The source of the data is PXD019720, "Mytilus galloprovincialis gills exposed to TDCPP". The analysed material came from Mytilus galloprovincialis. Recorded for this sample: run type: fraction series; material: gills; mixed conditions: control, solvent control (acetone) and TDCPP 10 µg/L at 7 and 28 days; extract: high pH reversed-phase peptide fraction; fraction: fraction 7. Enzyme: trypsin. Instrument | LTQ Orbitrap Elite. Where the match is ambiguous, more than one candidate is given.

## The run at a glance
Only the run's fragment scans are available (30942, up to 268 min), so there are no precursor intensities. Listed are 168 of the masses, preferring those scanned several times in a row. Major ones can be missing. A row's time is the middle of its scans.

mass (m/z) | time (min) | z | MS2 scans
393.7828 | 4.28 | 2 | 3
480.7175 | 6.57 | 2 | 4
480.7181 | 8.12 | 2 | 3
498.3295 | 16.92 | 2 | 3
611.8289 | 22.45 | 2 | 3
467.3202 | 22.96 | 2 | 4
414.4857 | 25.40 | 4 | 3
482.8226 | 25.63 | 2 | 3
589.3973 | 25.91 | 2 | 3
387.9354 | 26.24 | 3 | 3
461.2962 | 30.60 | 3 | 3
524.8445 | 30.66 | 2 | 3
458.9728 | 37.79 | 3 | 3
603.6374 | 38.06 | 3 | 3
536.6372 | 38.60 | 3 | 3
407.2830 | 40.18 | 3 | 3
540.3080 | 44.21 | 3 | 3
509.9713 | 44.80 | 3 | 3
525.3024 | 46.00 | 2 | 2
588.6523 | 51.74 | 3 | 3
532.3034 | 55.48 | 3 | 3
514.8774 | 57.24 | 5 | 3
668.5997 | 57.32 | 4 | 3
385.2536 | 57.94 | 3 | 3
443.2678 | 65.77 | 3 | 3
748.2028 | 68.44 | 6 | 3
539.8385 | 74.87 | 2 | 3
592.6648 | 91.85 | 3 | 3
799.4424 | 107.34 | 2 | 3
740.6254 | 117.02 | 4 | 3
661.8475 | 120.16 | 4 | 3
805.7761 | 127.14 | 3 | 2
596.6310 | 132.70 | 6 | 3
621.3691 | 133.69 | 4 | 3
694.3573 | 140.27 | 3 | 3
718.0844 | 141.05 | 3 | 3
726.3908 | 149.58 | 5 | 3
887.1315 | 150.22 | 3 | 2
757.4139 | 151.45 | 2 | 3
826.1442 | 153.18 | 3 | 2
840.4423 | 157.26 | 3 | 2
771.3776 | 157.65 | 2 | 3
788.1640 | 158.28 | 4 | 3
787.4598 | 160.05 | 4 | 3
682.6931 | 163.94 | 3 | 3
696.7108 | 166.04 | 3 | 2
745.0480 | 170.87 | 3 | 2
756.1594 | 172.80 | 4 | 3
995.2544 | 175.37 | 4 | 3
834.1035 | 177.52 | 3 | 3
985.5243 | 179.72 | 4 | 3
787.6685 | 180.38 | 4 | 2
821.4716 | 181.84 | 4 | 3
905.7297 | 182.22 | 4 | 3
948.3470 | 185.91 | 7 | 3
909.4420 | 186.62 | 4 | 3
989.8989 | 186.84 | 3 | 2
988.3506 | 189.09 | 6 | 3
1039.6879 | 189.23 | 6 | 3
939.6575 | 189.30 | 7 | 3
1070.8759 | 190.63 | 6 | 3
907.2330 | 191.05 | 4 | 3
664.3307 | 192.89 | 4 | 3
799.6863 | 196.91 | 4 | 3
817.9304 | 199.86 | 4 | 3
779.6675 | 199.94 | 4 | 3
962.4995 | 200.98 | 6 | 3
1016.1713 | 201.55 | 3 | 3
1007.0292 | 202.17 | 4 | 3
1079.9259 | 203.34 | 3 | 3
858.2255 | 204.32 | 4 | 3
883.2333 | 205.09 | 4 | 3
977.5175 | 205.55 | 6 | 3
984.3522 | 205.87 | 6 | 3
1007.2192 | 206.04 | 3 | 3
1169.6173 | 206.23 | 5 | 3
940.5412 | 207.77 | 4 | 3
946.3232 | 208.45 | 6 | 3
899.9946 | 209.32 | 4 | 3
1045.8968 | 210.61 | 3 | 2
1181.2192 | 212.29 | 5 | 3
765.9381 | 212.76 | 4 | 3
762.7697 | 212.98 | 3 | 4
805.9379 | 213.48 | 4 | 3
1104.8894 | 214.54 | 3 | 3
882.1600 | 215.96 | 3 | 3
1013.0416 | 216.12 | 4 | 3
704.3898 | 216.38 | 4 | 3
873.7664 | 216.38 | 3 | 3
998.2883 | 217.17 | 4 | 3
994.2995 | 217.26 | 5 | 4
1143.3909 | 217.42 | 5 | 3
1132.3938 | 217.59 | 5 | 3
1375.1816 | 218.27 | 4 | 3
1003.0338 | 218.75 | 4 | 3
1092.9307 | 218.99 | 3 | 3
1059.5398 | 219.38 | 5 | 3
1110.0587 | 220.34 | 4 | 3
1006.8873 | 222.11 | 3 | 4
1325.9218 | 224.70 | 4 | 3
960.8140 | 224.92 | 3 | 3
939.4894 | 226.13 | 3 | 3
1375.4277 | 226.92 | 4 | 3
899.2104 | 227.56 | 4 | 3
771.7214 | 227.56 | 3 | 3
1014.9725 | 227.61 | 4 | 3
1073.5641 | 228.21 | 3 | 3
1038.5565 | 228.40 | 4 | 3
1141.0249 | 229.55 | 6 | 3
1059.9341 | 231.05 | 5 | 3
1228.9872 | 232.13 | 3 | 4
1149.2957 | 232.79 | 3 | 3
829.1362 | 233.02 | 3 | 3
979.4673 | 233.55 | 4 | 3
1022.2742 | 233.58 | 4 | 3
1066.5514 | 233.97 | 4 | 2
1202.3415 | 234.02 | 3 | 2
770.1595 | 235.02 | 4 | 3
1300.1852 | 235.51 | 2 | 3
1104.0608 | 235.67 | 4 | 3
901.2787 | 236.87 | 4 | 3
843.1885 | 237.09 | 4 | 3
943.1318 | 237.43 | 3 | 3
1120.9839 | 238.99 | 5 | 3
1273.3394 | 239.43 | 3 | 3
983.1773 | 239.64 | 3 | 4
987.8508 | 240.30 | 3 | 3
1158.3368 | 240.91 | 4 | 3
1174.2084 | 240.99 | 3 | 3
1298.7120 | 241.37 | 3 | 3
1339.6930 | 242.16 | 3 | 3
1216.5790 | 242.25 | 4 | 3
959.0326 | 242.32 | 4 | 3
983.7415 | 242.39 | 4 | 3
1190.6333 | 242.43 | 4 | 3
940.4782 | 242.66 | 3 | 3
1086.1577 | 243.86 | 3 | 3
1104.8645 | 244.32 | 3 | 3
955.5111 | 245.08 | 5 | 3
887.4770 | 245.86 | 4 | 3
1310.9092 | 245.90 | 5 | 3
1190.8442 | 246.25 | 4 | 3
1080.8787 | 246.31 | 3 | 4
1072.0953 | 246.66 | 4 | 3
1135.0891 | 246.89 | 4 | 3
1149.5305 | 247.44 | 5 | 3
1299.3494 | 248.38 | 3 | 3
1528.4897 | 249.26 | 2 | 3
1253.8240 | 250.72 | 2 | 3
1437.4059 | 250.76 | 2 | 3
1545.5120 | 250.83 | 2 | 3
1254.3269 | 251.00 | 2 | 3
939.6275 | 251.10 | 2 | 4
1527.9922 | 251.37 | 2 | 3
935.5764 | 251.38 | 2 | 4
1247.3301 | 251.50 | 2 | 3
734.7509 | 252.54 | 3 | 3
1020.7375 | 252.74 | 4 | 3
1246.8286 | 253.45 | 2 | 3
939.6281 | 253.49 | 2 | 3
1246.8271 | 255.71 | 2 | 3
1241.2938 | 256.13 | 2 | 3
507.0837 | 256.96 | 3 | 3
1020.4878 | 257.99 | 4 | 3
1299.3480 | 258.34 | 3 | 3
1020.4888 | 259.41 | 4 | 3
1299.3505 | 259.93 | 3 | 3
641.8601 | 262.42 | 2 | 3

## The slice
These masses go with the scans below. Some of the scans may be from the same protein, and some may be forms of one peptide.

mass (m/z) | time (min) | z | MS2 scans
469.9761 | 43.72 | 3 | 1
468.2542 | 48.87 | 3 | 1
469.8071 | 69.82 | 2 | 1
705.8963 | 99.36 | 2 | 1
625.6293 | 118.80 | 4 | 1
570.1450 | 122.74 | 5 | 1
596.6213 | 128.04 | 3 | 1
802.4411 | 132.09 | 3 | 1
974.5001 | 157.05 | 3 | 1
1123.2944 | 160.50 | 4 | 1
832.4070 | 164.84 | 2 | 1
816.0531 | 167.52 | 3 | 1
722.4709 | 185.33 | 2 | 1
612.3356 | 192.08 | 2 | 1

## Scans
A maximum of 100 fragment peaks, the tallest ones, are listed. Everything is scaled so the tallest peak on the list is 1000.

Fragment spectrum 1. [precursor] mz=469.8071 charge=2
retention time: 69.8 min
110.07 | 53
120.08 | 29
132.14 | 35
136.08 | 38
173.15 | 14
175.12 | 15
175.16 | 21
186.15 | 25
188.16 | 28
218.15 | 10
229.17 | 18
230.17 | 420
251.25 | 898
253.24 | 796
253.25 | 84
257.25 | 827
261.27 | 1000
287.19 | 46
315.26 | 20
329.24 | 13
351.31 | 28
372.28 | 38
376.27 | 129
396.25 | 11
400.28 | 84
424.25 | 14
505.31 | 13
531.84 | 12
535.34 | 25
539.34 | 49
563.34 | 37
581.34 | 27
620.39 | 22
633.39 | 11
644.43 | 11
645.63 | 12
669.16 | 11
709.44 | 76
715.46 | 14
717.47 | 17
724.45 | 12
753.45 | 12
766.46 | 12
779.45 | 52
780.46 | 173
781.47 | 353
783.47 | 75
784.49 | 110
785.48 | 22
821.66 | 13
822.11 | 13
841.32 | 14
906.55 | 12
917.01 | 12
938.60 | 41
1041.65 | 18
Ions assigned: none
Putative peptide: unassigned

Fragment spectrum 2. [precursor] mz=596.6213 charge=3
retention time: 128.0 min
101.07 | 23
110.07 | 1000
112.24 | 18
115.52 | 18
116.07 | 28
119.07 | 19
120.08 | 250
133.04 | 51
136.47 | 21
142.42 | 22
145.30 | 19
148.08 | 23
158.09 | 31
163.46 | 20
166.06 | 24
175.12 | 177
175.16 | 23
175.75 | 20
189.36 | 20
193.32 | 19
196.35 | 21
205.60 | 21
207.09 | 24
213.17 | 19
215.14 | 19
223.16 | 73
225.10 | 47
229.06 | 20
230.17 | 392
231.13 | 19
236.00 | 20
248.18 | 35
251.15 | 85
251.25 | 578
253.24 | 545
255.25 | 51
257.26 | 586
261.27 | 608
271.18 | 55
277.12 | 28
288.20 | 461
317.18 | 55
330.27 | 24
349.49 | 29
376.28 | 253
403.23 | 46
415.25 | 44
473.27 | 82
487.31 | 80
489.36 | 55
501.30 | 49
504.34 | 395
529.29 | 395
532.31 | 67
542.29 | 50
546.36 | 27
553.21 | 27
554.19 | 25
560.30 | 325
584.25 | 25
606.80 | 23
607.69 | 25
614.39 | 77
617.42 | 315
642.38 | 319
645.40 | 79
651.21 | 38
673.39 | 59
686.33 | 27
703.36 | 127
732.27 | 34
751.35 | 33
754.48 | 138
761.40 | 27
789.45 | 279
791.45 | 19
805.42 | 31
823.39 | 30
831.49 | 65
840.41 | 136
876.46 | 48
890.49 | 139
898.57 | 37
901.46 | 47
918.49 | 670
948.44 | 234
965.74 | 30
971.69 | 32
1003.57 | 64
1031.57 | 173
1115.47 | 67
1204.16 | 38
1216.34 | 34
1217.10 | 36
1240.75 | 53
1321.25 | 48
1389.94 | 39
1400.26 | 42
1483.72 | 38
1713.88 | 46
Ions assigned:
  175.12 y1 +R
  288.20 y2 +I
  403.23 y3 +D
  703.36 y5 +NW
  840.41 y6 +H
  1115.47 y8 +C[+57.0215]D
  473.27 b2 +[+229.1629]-WG
  560.30 b3 +S
  673.39 b4 +I
  948.44 b6 +C[+57.0215]D
  158.09 y1-NH3
  271.18 y2-NH3
  686.33 y5-NH3
  823.39 y6-NH3
  542.29 b3-H2O
  532.31 a3
  645.40 a4
  110.07 imm. H
  133.04 imm. C(cam)
  230.17 cleaved tag
Putative peptide: [+229.1629]-WGSIC[+57.0215]DHNWDIR 99%
From: protein-lysine 6-oxidase (MGAL_10B037768, A0A8B6BYT0)
Another precursor seems to contribute: [+229.1629]-GQNLFEIHIQK[+229.1629], 3+, precursor 595.69. Ions: y1 376.28, b2 415.25, y2 504.34, b3 529.29, y3 617.42, b4 642.38, y4 754.48, b5 789.45, b6 918.49, b7 1031.57

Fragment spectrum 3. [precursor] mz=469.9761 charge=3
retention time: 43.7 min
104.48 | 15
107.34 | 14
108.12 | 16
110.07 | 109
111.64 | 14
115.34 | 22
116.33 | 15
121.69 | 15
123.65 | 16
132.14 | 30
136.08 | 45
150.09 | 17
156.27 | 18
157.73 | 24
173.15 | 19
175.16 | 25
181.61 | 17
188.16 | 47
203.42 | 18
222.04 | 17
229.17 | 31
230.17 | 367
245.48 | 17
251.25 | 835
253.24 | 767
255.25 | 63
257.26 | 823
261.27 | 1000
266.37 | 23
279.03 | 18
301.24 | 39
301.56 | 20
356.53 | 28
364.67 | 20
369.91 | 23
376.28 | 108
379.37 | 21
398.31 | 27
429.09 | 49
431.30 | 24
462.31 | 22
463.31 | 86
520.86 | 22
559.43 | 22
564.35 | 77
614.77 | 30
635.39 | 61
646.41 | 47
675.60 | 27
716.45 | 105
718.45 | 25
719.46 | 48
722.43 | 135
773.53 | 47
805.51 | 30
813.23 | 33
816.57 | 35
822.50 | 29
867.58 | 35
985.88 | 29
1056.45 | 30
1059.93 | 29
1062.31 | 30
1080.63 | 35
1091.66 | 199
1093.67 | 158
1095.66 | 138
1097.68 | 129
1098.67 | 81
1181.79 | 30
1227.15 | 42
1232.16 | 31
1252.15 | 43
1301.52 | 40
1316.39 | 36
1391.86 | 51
Ions assigned:
  376.28 y1 +K[+229.1629]
  463.31 y2 +S
  564.35 y3 +T
  635.39 y4 +A
  722.43 y5 +S
  773.53 b3 +[+229.1629]-K[+229.1629]VS
  559.43 a1
  230.17 cleaved tag
Putative peptide: [+229.1629]-K[+229.1629]VSATSK[+229.1629] 90%
From: Bardet-Biedl syndrome 9 protein (MGAL_10B020835, A0A8B6H0Y5)

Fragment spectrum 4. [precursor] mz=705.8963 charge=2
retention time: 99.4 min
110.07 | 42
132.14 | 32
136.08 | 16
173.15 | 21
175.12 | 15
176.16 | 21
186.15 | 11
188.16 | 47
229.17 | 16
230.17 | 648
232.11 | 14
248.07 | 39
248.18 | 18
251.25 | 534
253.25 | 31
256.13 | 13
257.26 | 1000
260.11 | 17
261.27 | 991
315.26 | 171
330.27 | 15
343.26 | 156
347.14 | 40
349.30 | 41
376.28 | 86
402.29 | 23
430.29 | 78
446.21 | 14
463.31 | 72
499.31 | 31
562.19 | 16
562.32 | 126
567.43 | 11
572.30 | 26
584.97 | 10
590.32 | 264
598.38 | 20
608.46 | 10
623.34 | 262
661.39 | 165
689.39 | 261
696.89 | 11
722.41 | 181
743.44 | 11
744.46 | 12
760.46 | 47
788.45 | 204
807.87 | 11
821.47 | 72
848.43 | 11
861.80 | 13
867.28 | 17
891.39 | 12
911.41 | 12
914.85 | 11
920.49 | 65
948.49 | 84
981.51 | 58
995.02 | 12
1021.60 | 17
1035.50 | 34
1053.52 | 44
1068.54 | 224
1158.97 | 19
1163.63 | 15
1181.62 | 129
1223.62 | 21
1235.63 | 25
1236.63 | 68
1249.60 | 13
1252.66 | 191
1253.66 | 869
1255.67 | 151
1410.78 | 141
Ions assigned:
  376.28 y1 +K[+229.1629]
  463.31 y2 +S
  623.34 y3 +C[+57.0215]
  722.41 y4 +V
  821.47 y5 +V
  981.51 y6 +C[+57.0215]
  1068.54 y7 +S
  343.26 b1 +[+229.1629]-L
  430.29 b2 +S
  590.32 b3 +C[+57.0215]
  689.39 b4 +V
  788.45 b5 +V
  948.49 b6 +C[+57.0215]
  572.30 b3-H2O
  315.26 a1
  402.29 a2
  562.32 a3
  661.39 a4
  760.46 a5
  920.49 a6
  696.89 prec-H2O++
  1410.78 prec
  347.14 internal SC[+57.0215]V
  446.21 internal SC[+57.0215]VV
  230.17 cleaved tag
Putative peptide: [+229.1629]-LSC[+57.0215]VVC[+57.0215]SK[+229.1629] 99%
From: Uncharacterized protein (MGAL_10B054552, A0A8B6FDF4)

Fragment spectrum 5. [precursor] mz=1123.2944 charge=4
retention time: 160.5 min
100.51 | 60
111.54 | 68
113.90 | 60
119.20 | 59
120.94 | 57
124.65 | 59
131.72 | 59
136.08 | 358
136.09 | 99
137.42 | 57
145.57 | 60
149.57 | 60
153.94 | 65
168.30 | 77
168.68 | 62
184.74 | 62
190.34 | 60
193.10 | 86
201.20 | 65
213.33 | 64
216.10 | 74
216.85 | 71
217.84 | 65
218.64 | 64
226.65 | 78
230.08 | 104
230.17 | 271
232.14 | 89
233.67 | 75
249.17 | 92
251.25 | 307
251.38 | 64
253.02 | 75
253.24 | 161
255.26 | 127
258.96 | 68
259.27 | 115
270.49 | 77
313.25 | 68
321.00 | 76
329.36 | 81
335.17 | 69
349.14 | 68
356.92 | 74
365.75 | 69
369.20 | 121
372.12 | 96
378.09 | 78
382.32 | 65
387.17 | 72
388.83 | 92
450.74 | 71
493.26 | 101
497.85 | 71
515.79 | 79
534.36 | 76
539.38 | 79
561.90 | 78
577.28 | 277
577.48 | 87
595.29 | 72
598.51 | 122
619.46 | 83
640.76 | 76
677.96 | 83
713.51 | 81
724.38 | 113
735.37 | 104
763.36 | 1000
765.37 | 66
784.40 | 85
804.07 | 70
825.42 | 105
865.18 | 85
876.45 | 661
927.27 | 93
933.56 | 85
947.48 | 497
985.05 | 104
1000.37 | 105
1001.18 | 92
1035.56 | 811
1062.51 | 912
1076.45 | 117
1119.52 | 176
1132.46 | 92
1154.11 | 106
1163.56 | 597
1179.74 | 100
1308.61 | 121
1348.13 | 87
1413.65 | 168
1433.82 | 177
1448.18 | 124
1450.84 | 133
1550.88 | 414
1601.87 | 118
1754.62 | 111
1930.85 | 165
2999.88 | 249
Ions assigned:
  232.14 y2 +GR
  369.20 y3 +H
  724.38 y7
  825.42 y8 +T
  1035.56 y10 +PI
  1550.88 y13 +TGK[+229.1629]
  577.28 b3 +[+229.1629]-EMS
  763.36 b4 +W
  876.45 b5 +I
  947.48 b6 +A
  1062.51 b7 +D
  1163.56 b8 +T
  1413.65 b10 +YS
  1308.61 b9-H2O
  735.37 a4
  216.10 internal NT
  230.08 internal ND
  136.08 imm. Y
  230.17 cleaved tag
Putative peptide: [+229.1629]-EMSWIADTYSNTLGYNDMNSSAC[+57.0215]VTGK[+229.1629]PITQGGIHGR 90%
From: glutamate dehydrogenase [NAD(P)(+)] (MGAL_10B037537, A0A8B6DQP9)

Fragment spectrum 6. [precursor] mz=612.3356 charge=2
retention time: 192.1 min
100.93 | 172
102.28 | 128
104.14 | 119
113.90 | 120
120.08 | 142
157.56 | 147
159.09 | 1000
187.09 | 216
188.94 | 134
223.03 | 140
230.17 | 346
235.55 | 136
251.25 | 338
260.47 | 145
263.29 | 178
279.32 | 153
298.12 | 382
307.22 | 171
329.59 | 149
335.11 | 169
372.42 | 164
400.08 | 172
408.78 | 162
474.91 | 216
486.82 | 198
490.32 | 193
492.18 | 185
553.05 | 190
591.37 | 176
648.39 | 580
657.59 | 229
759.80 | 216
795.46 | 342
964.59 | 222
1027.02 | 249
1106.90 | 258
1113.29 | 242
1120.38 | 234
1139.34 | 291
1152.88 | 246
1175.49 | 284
Ions assigned:
  490.32 y2 +NK[+229.1629]
  591.37 y3 +T
  648.39 y4 +G
  795.46 y5 +F
  298.12 b2-H2O
  120.08 imm. F
  159.09 imm. W
  230.17 cleaved tag
Putative peptide: [+42.0106]-SWLFGTNK[+229.1629] 98%
From: ATPase family AAA domain-containing protein 3A/B (MGAL_10B032973, A0A8B6EWB3)

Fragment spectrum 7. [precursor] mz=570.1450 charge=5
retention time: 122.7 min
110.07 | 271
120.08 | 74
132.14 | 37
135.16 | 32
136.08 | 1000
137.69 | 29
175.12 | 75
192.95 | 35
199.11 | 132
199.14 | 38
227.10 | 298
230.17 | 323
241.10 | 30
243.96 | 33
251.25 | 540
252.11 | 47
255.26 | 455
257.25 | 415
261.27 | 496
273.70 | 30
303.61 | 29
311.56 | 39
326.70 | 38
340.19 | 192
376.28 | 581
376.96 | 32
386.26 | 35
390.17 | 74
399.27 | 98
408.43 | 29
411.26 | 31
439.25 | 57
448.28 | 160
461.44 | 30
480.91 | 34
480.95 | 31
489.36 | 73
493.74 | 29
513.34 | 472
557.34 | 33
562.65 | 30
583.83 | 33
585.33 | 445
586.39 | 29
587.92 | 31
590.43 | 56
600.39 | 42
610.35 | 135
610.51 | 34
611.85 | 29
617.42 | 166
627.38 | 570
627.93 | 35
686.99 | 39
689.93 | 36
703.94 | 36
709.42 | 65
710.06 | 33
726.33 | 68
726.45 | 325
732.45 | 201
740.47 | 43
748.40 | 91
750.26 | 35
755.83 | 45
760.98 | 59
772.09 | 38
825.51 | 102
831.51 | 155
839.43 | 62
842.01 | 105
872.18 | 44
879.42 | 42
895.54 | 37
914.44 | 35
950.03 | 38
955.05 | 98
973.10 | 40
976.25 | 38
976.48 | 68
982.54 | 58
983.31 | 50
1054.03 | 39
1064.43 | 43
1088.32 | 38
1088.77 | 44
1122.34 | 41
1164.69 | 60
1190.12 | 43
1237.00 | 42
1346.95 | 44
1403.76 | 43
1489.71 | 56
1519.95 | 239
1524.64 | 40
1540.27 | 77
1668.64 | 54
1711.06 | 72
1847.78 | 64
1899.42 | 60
Ions assigned:
  376.28 y1 +K[+229.1629]
  513.34 y2 +H
  627.38 y3 +N
  726.45 y4 +V
  825.51 y5 +V
  1164.69 y8 +PEL
  480.95 y10+++ +LY
  703.94 b6++
  1519.95 b7 +L
  842.01 b8++ +Y
  955.05 b10++ +PE
  610.35 y3-NH3
  709.42 y4-NH3
  340.19 internal PEL
  390.17 internal YPE
  439.25 internal PELV
  110.07 imm. H
  120.08 imm. F
  136.08 imm. Y
  230.17 cleaved tag
Putative peptide: [+229.1629]-K[+229.1629]K[+229.1629]EDFALYPELVVNHK[+229.1629] 99%
From: Doublecortin domain-containing protein (MGAL_10B029054, A0A8B6DSZ8)

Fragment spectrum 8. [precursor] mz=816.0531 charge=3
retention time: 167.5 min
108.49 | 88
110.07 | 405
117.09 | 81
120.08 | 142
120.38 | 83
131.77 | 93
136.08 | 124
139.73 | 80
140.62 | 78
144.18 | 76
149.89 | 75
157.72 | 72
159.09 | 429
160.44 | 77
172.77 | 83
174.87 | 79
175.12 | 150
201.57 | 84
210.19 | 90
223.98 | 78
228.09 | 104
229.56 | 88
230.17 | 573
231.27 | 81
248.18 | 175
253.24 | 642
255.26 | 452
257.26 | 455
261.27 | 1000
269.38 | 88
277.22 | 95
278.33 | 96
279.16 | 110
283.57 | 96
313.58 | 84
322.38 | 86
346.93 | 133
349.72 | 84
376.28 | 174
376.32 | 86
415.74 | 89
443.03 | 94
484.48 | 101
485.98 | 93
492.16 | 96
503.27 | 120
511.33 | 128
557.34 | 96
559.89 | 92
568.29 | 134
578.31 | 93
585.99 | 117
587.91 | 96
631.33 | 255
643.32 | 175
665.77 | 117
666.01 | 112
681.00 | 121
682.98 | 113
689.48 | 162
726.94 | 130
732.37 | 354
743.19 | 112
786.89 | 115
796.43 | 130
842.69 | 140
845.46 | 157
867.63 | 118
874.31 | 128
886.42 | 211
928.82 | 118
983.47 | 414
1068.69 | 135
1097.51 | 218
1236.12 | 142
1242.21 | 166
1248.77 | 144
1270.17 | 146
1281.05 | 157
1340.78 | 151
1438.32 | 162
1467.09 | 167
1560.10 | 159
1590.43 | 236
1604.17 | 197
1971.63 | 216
Ions assigned:
  175.12 y1 +R
  643.32 y5
  886.42 y7 +GW
  983.47 y8 +P
  1097.51 y9 +N
  503.27 b3 +[+229.1629]-GSE
  631.33 b4 +Q
  732.37 b5 +T
  845.46 b6 +I
  568.29 y4-H2O
  120.08 imm. F
  136.08 imm. Y
  159.09 imm. W
  230.17 cleaved tag
Putative peptide: [+229.1629]-GSEQTISAC[+57.0215]WNPGWGTFYR 99%
From: protein-lysine 6-oxidase (MGAL_10B037768, A0A8B6BYT0)

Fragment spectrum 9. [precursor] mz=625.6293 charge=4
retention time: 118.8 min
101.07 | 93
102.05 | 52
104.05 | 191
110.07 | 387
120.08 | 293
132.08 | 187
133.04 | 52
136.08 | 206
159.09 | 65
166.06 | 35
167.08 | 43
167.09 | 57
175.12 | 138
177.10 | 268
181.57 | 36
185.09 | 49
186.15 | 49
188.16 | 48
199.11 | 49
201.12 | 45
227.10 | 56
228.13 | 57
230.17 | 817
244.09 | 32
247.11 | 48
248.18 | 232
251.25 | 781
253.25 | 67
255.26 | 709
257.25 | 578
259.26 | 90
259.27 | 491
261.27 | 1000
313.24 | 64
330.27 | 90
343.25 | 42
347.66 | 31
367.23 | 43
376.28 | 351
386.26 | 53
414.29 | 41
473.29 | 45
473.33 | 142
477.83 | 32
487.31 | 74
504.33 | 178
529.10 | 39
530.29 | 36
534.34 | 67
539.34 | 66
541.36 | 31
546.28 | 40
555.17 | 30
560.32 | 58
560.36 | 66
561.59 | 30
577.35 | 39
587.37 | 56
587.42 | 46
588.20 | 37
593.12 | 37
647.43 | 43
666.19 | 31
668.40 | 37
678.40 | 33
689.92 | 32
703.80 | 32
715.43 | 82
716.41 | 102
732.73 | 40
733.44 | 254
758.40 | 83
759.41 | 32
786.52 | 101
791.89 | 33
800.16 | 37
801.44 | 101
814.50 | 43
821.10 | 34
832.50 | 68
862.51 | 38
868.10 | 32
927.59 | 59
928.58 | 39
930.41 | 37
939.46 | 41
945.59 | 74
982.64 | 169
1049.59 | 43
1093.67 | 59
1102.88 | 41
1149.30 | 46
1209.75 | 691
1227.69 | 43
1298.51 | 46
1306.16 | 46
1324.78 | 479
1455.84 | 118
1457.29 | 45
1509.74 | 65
Ions assigned:
  376.28 y1 +K[+229.1629]
  504.33 y2 +Q
  733.44 y4 +QT
  367.23 y4++
  832.50 y5 +V
  945.59 y6 +I
  473.29 y6++
  587.42 b1 +[+229.1629]-K[+229.1629]
  786.52 b3 +AQ
  982.64 b5 +PV
  541.36 b6++ +V
  1324.78 b8 +EN
  1455.84 b9 +M
  487.31 y2-NH3
  587.37 y3-H2O
  715.43 y4-H2O
  716.41 y4-NH3
  814.50 y5-H2O
  927.59 y6-H2O
  928.58 y6-NH3
  101.07 imm. Q
  102.05 imm. E
  104.05 imm. M
  230.17 cleaved tag
Putative peptide: [+229.1629]-K[+229.1629]AQPVVENMVIVQTQK[+229.1629] 99%
From: Ribosome-binding protein 1 (MGAL_10B082617, A0A8B6D5B5)

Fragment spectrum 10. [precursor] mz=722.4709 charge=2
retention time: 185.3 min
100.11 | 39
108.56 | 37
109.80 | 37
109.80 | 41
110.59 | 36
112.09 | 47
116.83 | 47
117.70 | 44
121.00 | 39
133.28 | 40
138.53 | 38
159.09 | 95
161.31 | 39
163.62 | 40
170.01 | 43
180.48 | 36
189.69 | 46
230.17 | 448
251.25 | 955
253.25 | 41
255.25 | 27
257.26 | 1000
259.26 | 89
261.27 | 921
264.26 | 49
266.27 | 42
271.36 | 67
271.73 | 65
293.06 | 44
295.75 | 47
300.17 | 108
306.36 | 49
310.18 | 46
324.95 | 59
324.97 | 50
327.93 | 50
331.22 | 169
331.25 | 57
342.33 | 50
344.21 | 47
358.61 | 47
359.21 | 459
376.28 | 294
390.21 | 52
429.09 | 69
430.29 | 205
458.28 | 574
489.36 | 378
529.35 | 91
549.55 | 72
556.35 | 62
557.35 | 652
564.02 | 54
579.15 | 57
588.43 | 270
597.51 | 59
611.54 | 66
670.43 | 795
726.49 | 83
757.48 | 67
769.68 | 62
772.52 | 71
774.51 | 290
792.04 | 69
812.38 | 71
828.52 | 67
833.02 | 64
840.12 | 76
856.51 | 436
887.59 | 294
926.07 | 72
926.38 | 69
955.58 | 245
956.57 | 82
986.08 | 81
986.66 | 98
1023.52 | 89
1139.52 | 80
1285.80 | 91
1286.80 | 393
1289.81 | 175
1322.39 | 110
Ions assigned:
  376.28 y1 +K[+229.1629]
  489.36 y2 +L
  588.43 y3 +V
  774.51 y4 +W
  887.59 y5 +L
  986.66 y6 +V
  359.21 b1 +[+229.1629]-E
  458.28 b2 +V
  557.35 b3 +V
  670.43 b4 +L
  856.51 b5 +W
  955.58 b6 +V
  757.48 y4-NH3
  331.22 a1
  430.29 a2
  529.35 a3
  828.52 a5
  300.17 internal LW
  159.09 imm. W
  230.17 cleaved tag
Putative peptide: [+229.1629]-EVVLWVLK[+229.1629] 99%
From: protein-lysine 6-oxidase (MGAL_10B037768, A0A8B6BYT0)

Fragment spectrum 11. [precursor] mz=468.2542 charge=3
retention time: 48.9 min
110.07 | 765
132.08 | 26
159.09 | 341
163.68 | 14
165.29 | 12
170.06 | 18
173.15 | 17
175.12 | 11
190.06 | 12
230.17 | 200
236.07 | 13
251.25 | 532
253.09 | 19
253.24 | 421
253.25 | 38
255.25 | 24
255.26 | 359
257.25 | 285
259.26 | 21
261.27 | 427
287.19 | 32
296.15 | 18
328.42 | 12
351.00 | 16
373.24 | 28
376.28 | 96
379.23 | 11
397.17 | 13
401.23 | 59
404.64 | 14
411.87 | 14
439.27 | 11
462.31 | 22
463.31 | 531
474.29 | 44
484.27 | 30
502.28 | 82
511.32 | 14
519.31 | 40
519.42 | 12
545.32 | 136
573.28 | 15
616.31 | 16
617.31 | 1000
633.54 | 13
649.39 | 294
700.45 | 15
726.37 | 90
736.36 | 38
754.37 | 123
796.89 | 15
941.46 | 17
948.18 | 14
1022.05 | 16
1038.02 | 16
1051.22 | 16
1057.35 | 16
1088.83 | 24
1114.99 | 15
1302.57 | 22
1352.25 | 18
Ions assigned:
  376.28 y1 +K[+229.1629]
  463.31 y2 +S
  649.39 y3 +W
  287.19 b1 +[+229.1629]-G
  401.23 b2 +N
  502.28 b3 +T
  617.31 b4 +D
  754.37 b5 +H
  484.27 b3-H2O
  736.36 b5-H2O
  373.24 a2
  474.29 a3
  726.37 a5
  253.09 internal DH
  110.07 imm. H
  159.09 imm. W
  230.17 cleaved tag
Putative peptide: [+229.1629]-GNTDHWSK[+229.1629] 99%
From: ADP-ribosylation factor 1 (MGAL_10B027384, A0A8B6D0Q7)

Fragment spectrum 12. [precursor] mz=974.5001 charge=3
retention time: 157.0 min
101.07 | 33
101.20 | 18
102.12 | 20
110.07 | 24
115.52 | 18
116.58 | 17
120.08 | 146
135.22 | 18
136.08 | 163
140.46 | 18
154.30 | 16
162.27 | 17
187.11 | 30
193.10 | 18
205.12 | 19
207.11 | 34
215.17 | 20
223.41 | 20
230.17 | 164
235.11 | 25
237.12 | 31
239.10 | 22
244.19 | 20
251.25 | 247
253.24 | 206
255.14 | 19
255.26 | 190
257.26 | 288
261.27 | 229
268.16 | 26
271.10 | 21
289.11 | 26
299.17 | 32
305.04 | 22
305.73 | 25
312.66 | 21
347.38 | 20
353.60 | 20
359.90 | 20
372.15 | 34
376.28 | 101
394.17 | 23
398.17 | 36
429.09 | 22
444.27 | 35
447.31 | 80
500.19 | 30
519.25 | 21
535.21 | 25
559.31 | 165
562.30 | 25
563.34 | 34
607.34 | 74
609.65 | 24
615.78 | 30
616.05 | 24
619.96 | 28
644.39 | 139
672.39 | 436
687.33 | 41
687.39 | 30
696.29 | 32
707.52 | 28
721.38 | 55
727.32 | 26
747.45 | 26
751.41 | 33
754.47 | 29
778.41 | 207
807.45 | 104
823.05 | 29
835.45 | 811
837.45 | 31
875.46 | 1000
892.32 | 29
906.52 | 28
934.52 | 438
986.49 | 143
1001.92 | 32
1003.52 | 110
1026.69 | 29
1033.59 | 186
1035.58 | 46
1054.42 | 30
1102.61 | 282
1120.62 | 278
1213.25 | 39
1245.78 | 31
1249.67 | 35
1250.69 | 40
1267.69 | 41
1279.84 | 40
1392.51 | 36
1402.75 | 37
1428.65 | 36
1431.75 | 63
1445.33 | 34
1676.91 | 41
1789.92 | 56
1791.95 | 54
Ions assigned:
  376.28 y1 +K[+229.1629]
  447.31 y2 +A
  607.34 y3 +C[+57.0215]
  721.38 y4 +N
  778.41 y5 +G
  875.46 y6 +P
  1003.52 y7 +Q
  559.31 b3 +[+229.1629]-TNN
  672.39 b4 +L
  835.45 b5 +Y
  934.52 b6 +V
  1033.59 b7 +V
  1120.62 b8 +S
  1267.69 b9 +F
  986.49 y7-NH3
  687.33 y11-NH3++
  1249.67 b9-H2O
  644.39 a4
  807.45 a5
  906.52 a6
  187.11 internal VS
  207.11 internal SF-CO
  235.11 internal SF
  271.10 internal SNS-H2O
  289.11 internal SNS
  398.17 internal SFY
  500.19 internal PGNC[+57.0215]A
  101.07 imm. Q
  120.08 imm. F
  136.08 imm. Y
  230.17 cleaved tag
  1250.69 b9-H2O iso1
Putative peptide: [+229.1629]-TNNLYVVSFYTSNSVQPGNC[+57.0215]AK[+229.1629] 99%
From: Uncharacterized protein (MGAL_10B009236, A0A8B6CCQ9)

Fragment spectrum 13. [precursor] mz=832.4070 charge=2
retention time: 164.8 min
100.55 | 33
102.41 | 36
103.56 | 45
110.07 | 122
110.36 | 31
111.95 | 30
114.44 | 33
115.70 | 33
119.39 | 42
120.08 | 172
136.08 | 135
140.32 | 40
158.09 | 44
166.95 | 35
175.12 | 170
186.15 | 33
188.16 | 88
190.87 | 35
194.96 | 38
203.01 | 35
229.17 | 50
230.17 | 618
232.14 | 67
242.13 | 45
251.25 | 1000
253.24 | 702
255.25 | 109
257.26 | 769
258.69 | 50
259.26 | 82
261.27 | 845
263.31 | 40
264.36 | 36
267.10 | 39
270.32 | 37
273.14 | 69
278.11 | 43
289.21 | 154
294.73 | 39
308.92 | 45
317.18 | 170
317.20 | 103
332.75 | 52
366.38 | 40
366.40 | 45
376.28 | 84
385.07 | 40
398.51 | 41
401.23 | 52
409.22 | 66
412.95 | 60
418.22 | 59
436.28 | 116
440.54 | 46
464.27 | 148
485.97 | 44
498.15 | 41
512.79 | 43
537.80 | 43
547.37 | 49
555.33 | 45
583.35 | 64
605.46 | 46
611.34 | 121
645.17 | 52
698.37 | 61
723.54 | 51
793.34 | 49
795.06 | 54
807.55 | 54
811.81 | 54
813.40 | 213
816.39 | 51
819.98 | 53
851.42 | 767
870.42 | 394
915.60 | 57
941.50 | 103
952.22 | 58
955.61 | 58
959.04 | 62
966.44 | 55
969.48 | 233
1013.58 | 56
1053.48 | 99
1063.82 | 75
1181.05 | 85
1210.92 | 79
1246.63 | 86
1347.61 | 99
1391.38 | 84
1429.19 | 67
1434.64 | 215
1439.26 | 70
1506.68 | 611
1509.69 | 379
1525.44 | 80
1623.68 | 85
Ions assigned:
  175.12 y1 +R
  232.14 y2 +G
  418.22 y3 +W
  851.42 y7
  966.44 y8 +D
  1053.48 y9 +S
  1347.61 y11 +FF
  317.20 b1 +[+229.1629]-S
  464.27 b2 +F
  611.34 b3 +F
  698.37 b4 +S
  813.40 b5 +D
  870.42 b6 +G
  969.48 b7 +V
  158.09 y1-NH3
  289.21 a1
  436.28 a2
  583.35 a3
  941.50 a7
  120.08 imm. F
  136.08 imm. Y
  230.17 cleaved tag
Putative peptide: [+229.1629]-SFFSDGVYNWGR 99%
From: Apoptosis regulator BAX (Bax, R4JJI2)

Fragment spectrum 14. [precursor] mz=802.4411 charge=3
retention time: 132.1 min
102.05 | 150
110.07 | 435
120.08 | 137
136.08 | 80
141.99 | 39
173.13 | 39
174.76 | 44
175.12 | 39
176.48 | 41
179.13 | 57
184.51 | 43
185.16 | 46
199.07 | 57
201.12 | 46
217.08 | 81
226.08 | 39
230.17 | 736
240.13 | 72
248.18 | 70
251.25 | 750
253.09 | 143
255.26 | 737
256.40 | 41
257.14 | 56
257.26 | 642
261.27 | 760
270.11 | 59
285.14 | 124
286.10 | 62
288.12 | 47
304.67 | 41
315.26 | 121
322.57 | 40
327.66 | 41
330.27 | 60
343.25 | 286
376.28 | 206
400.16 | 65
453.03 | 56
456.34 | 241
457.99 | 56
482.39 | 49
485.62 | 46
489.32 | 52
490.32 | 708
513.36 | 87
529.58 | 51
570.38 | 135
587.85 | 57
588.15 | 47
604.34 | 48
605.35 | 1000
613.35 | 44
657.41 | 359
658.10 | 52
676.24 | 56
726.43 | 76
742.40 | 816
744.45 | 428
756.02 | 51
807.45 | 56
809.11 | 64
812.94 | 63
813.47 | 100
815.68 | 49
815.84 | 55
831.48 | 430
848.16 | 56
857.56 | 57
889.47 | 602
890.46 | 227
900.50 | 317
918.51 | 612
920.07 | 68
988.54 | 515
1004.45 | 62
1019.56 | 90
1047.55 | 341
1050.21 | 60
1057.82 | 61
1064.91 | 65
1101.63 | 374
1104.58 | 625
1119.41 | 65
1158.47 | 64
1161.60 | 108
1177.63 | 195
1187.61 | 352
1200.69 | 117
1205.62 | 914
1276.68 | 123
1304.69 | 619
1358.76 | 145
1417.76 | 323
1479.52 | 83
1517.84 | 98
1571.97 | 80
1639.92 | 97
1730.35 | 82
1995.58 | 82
Ions assigned:
  376.28 y1 +K[+229.1629]
  490.32 y2 +N
  605.35 y3 +D
  742.40 y4 +H
  889.47 y5 +F
  988.54 y6 +V
  1101.63 y7 +L
  1200.69 y8 +V
  1358.76 y10 +GT
  343.25 b1 +[+229.1629]-L
  456.34 b2 +I
  513.36 b3 +G
  570.38 b4 +G
  657.41 b5 +S
  744.45 b6 +S
  831.48 b7 +S
  918.51 b8 +S
  1047.55 b9 +E
  1104.58 b10 +G
  1205.62 b11 +T
  1304.69 b12 +V
  1417.76 b13 +L
  726.43 b6-H2O
  813.47 b7-H2O
  900.50 b8-H2O
  1187.61 b11-H2O
  315.26 a1
  1019.56 a9
  1177.63 a11
  173.13 internal TV-CO
  199.07 internal SE-H2O
  201.12 internal TV
  217.08 internal SE
  253.09 internal HD
  257.14 internal FH-CO
  270.11 internal EGT-H2O
  285.14 internal FH
  288.12 internal EGT
  400.16 internal FHD
  102.05 imm. E
  110.07 imm. H
  120.08 imm. F
  230.17 cleaved tag
Putative peptide: [+229.1629]-LIGGSSSSEGTVLVFHDNK[+229.1629] 99%
From: protein-lysine 6-oxidase (MGAL_10B037768, A0A8B6BYT0)

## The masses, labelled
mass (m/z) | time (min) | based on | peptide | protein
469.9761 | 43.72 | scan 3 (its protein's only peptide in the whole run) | [+229.1629]-K[+229.1629]VSATSK[+229.1629] | Bardet-Biedl syndrome 9 protein (A0A8B6H0Y5) (rests on one peptide)
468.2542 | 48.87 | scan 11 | [+229.1629]-GNTDHWSK[+229.1629] | ADP-ribosylation factor 1 (A0A8B6D0Q7)
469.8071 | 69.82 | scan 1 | not assigned | -
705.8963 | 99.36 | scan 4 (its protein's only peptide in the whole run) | [+229.1629]-LSC[+57.0215]VVC[+57.0215]SK[+229.1629] | Uncharacterized protein (A0A8B6FDF4) (rests on one peptide)
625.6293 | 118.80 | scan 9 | [+229.1629]-K[+229.1629]AQPVVENMVIVQTQK[+229.1629] | Ribosome-binding protein 1 (A0A8B6D5B5)
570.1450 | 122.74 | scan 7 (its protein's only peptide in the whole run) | [+229.1629]-K[+229.1629]K[+229.1629]EDFALYPELVVNHK[+229.1629] | Doublecortin domain-containing protein (A0A8B6DSZ8) (rests on one peptide)
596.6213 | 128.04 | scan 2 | [+229.1629]-WGSIC[+57.0215]DHNWDIR | protein-lysine 6-oxidase (A0A8B6BYT0)
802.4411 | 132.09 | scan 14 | [+229.1629]-LIGGSSSSEGTVLVFHDNK[+229.1629] | protein-lysine 6-oxidase (A0A8B6BYT0)
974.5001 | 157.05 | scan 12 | [+229.1629]-TNNLYVVSFYTSNSVQPGNC[+57.0215]AK[+229.1629] | Uncharacterized protein (A0A8B6CCQ9)
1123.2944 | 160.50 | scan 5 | [+229.1629]-EMSWIADTYSNTLGYNDMNSSAC[+57.0215]VTGK[+229.1629]PITQGGIHGR | glutamate dehydrogenase [NAD(P)(+)] (A0A8B6DQP9)
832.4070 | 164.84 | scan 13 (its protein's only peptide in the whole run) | [+229.1629]-SFFSDGVYNWGR | Bax (rests on one peptide)
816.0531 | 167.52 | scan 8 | [+229.1629]-GSEQTISAC[+57.0215]WNPGWGTFYR | protein-lysine 6-oxidase (A0A8B6BYT0)
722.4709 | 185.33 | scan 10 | [+229.1629]-EVVLWVLK[+229.1629] | protein-lysine 6-oxidase (A0A8B6BYT0)
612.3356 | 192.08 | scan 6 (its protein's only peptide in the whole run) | [+42.0106]-SWLFGTNK[+229.1629] | ATPase family AAA domain-containing protein 3A/B (A0A8B6EWB3) (rests on one peptide)

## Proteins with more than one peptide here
- Scans 2, 8, 10 and 14: 4 peptides of protein-lysine 6-oxidase (MGAL_10B037768, A0A8B6BYT0). These scans cover residues 28-58, 97-115 and 465-472 of its 903 residues.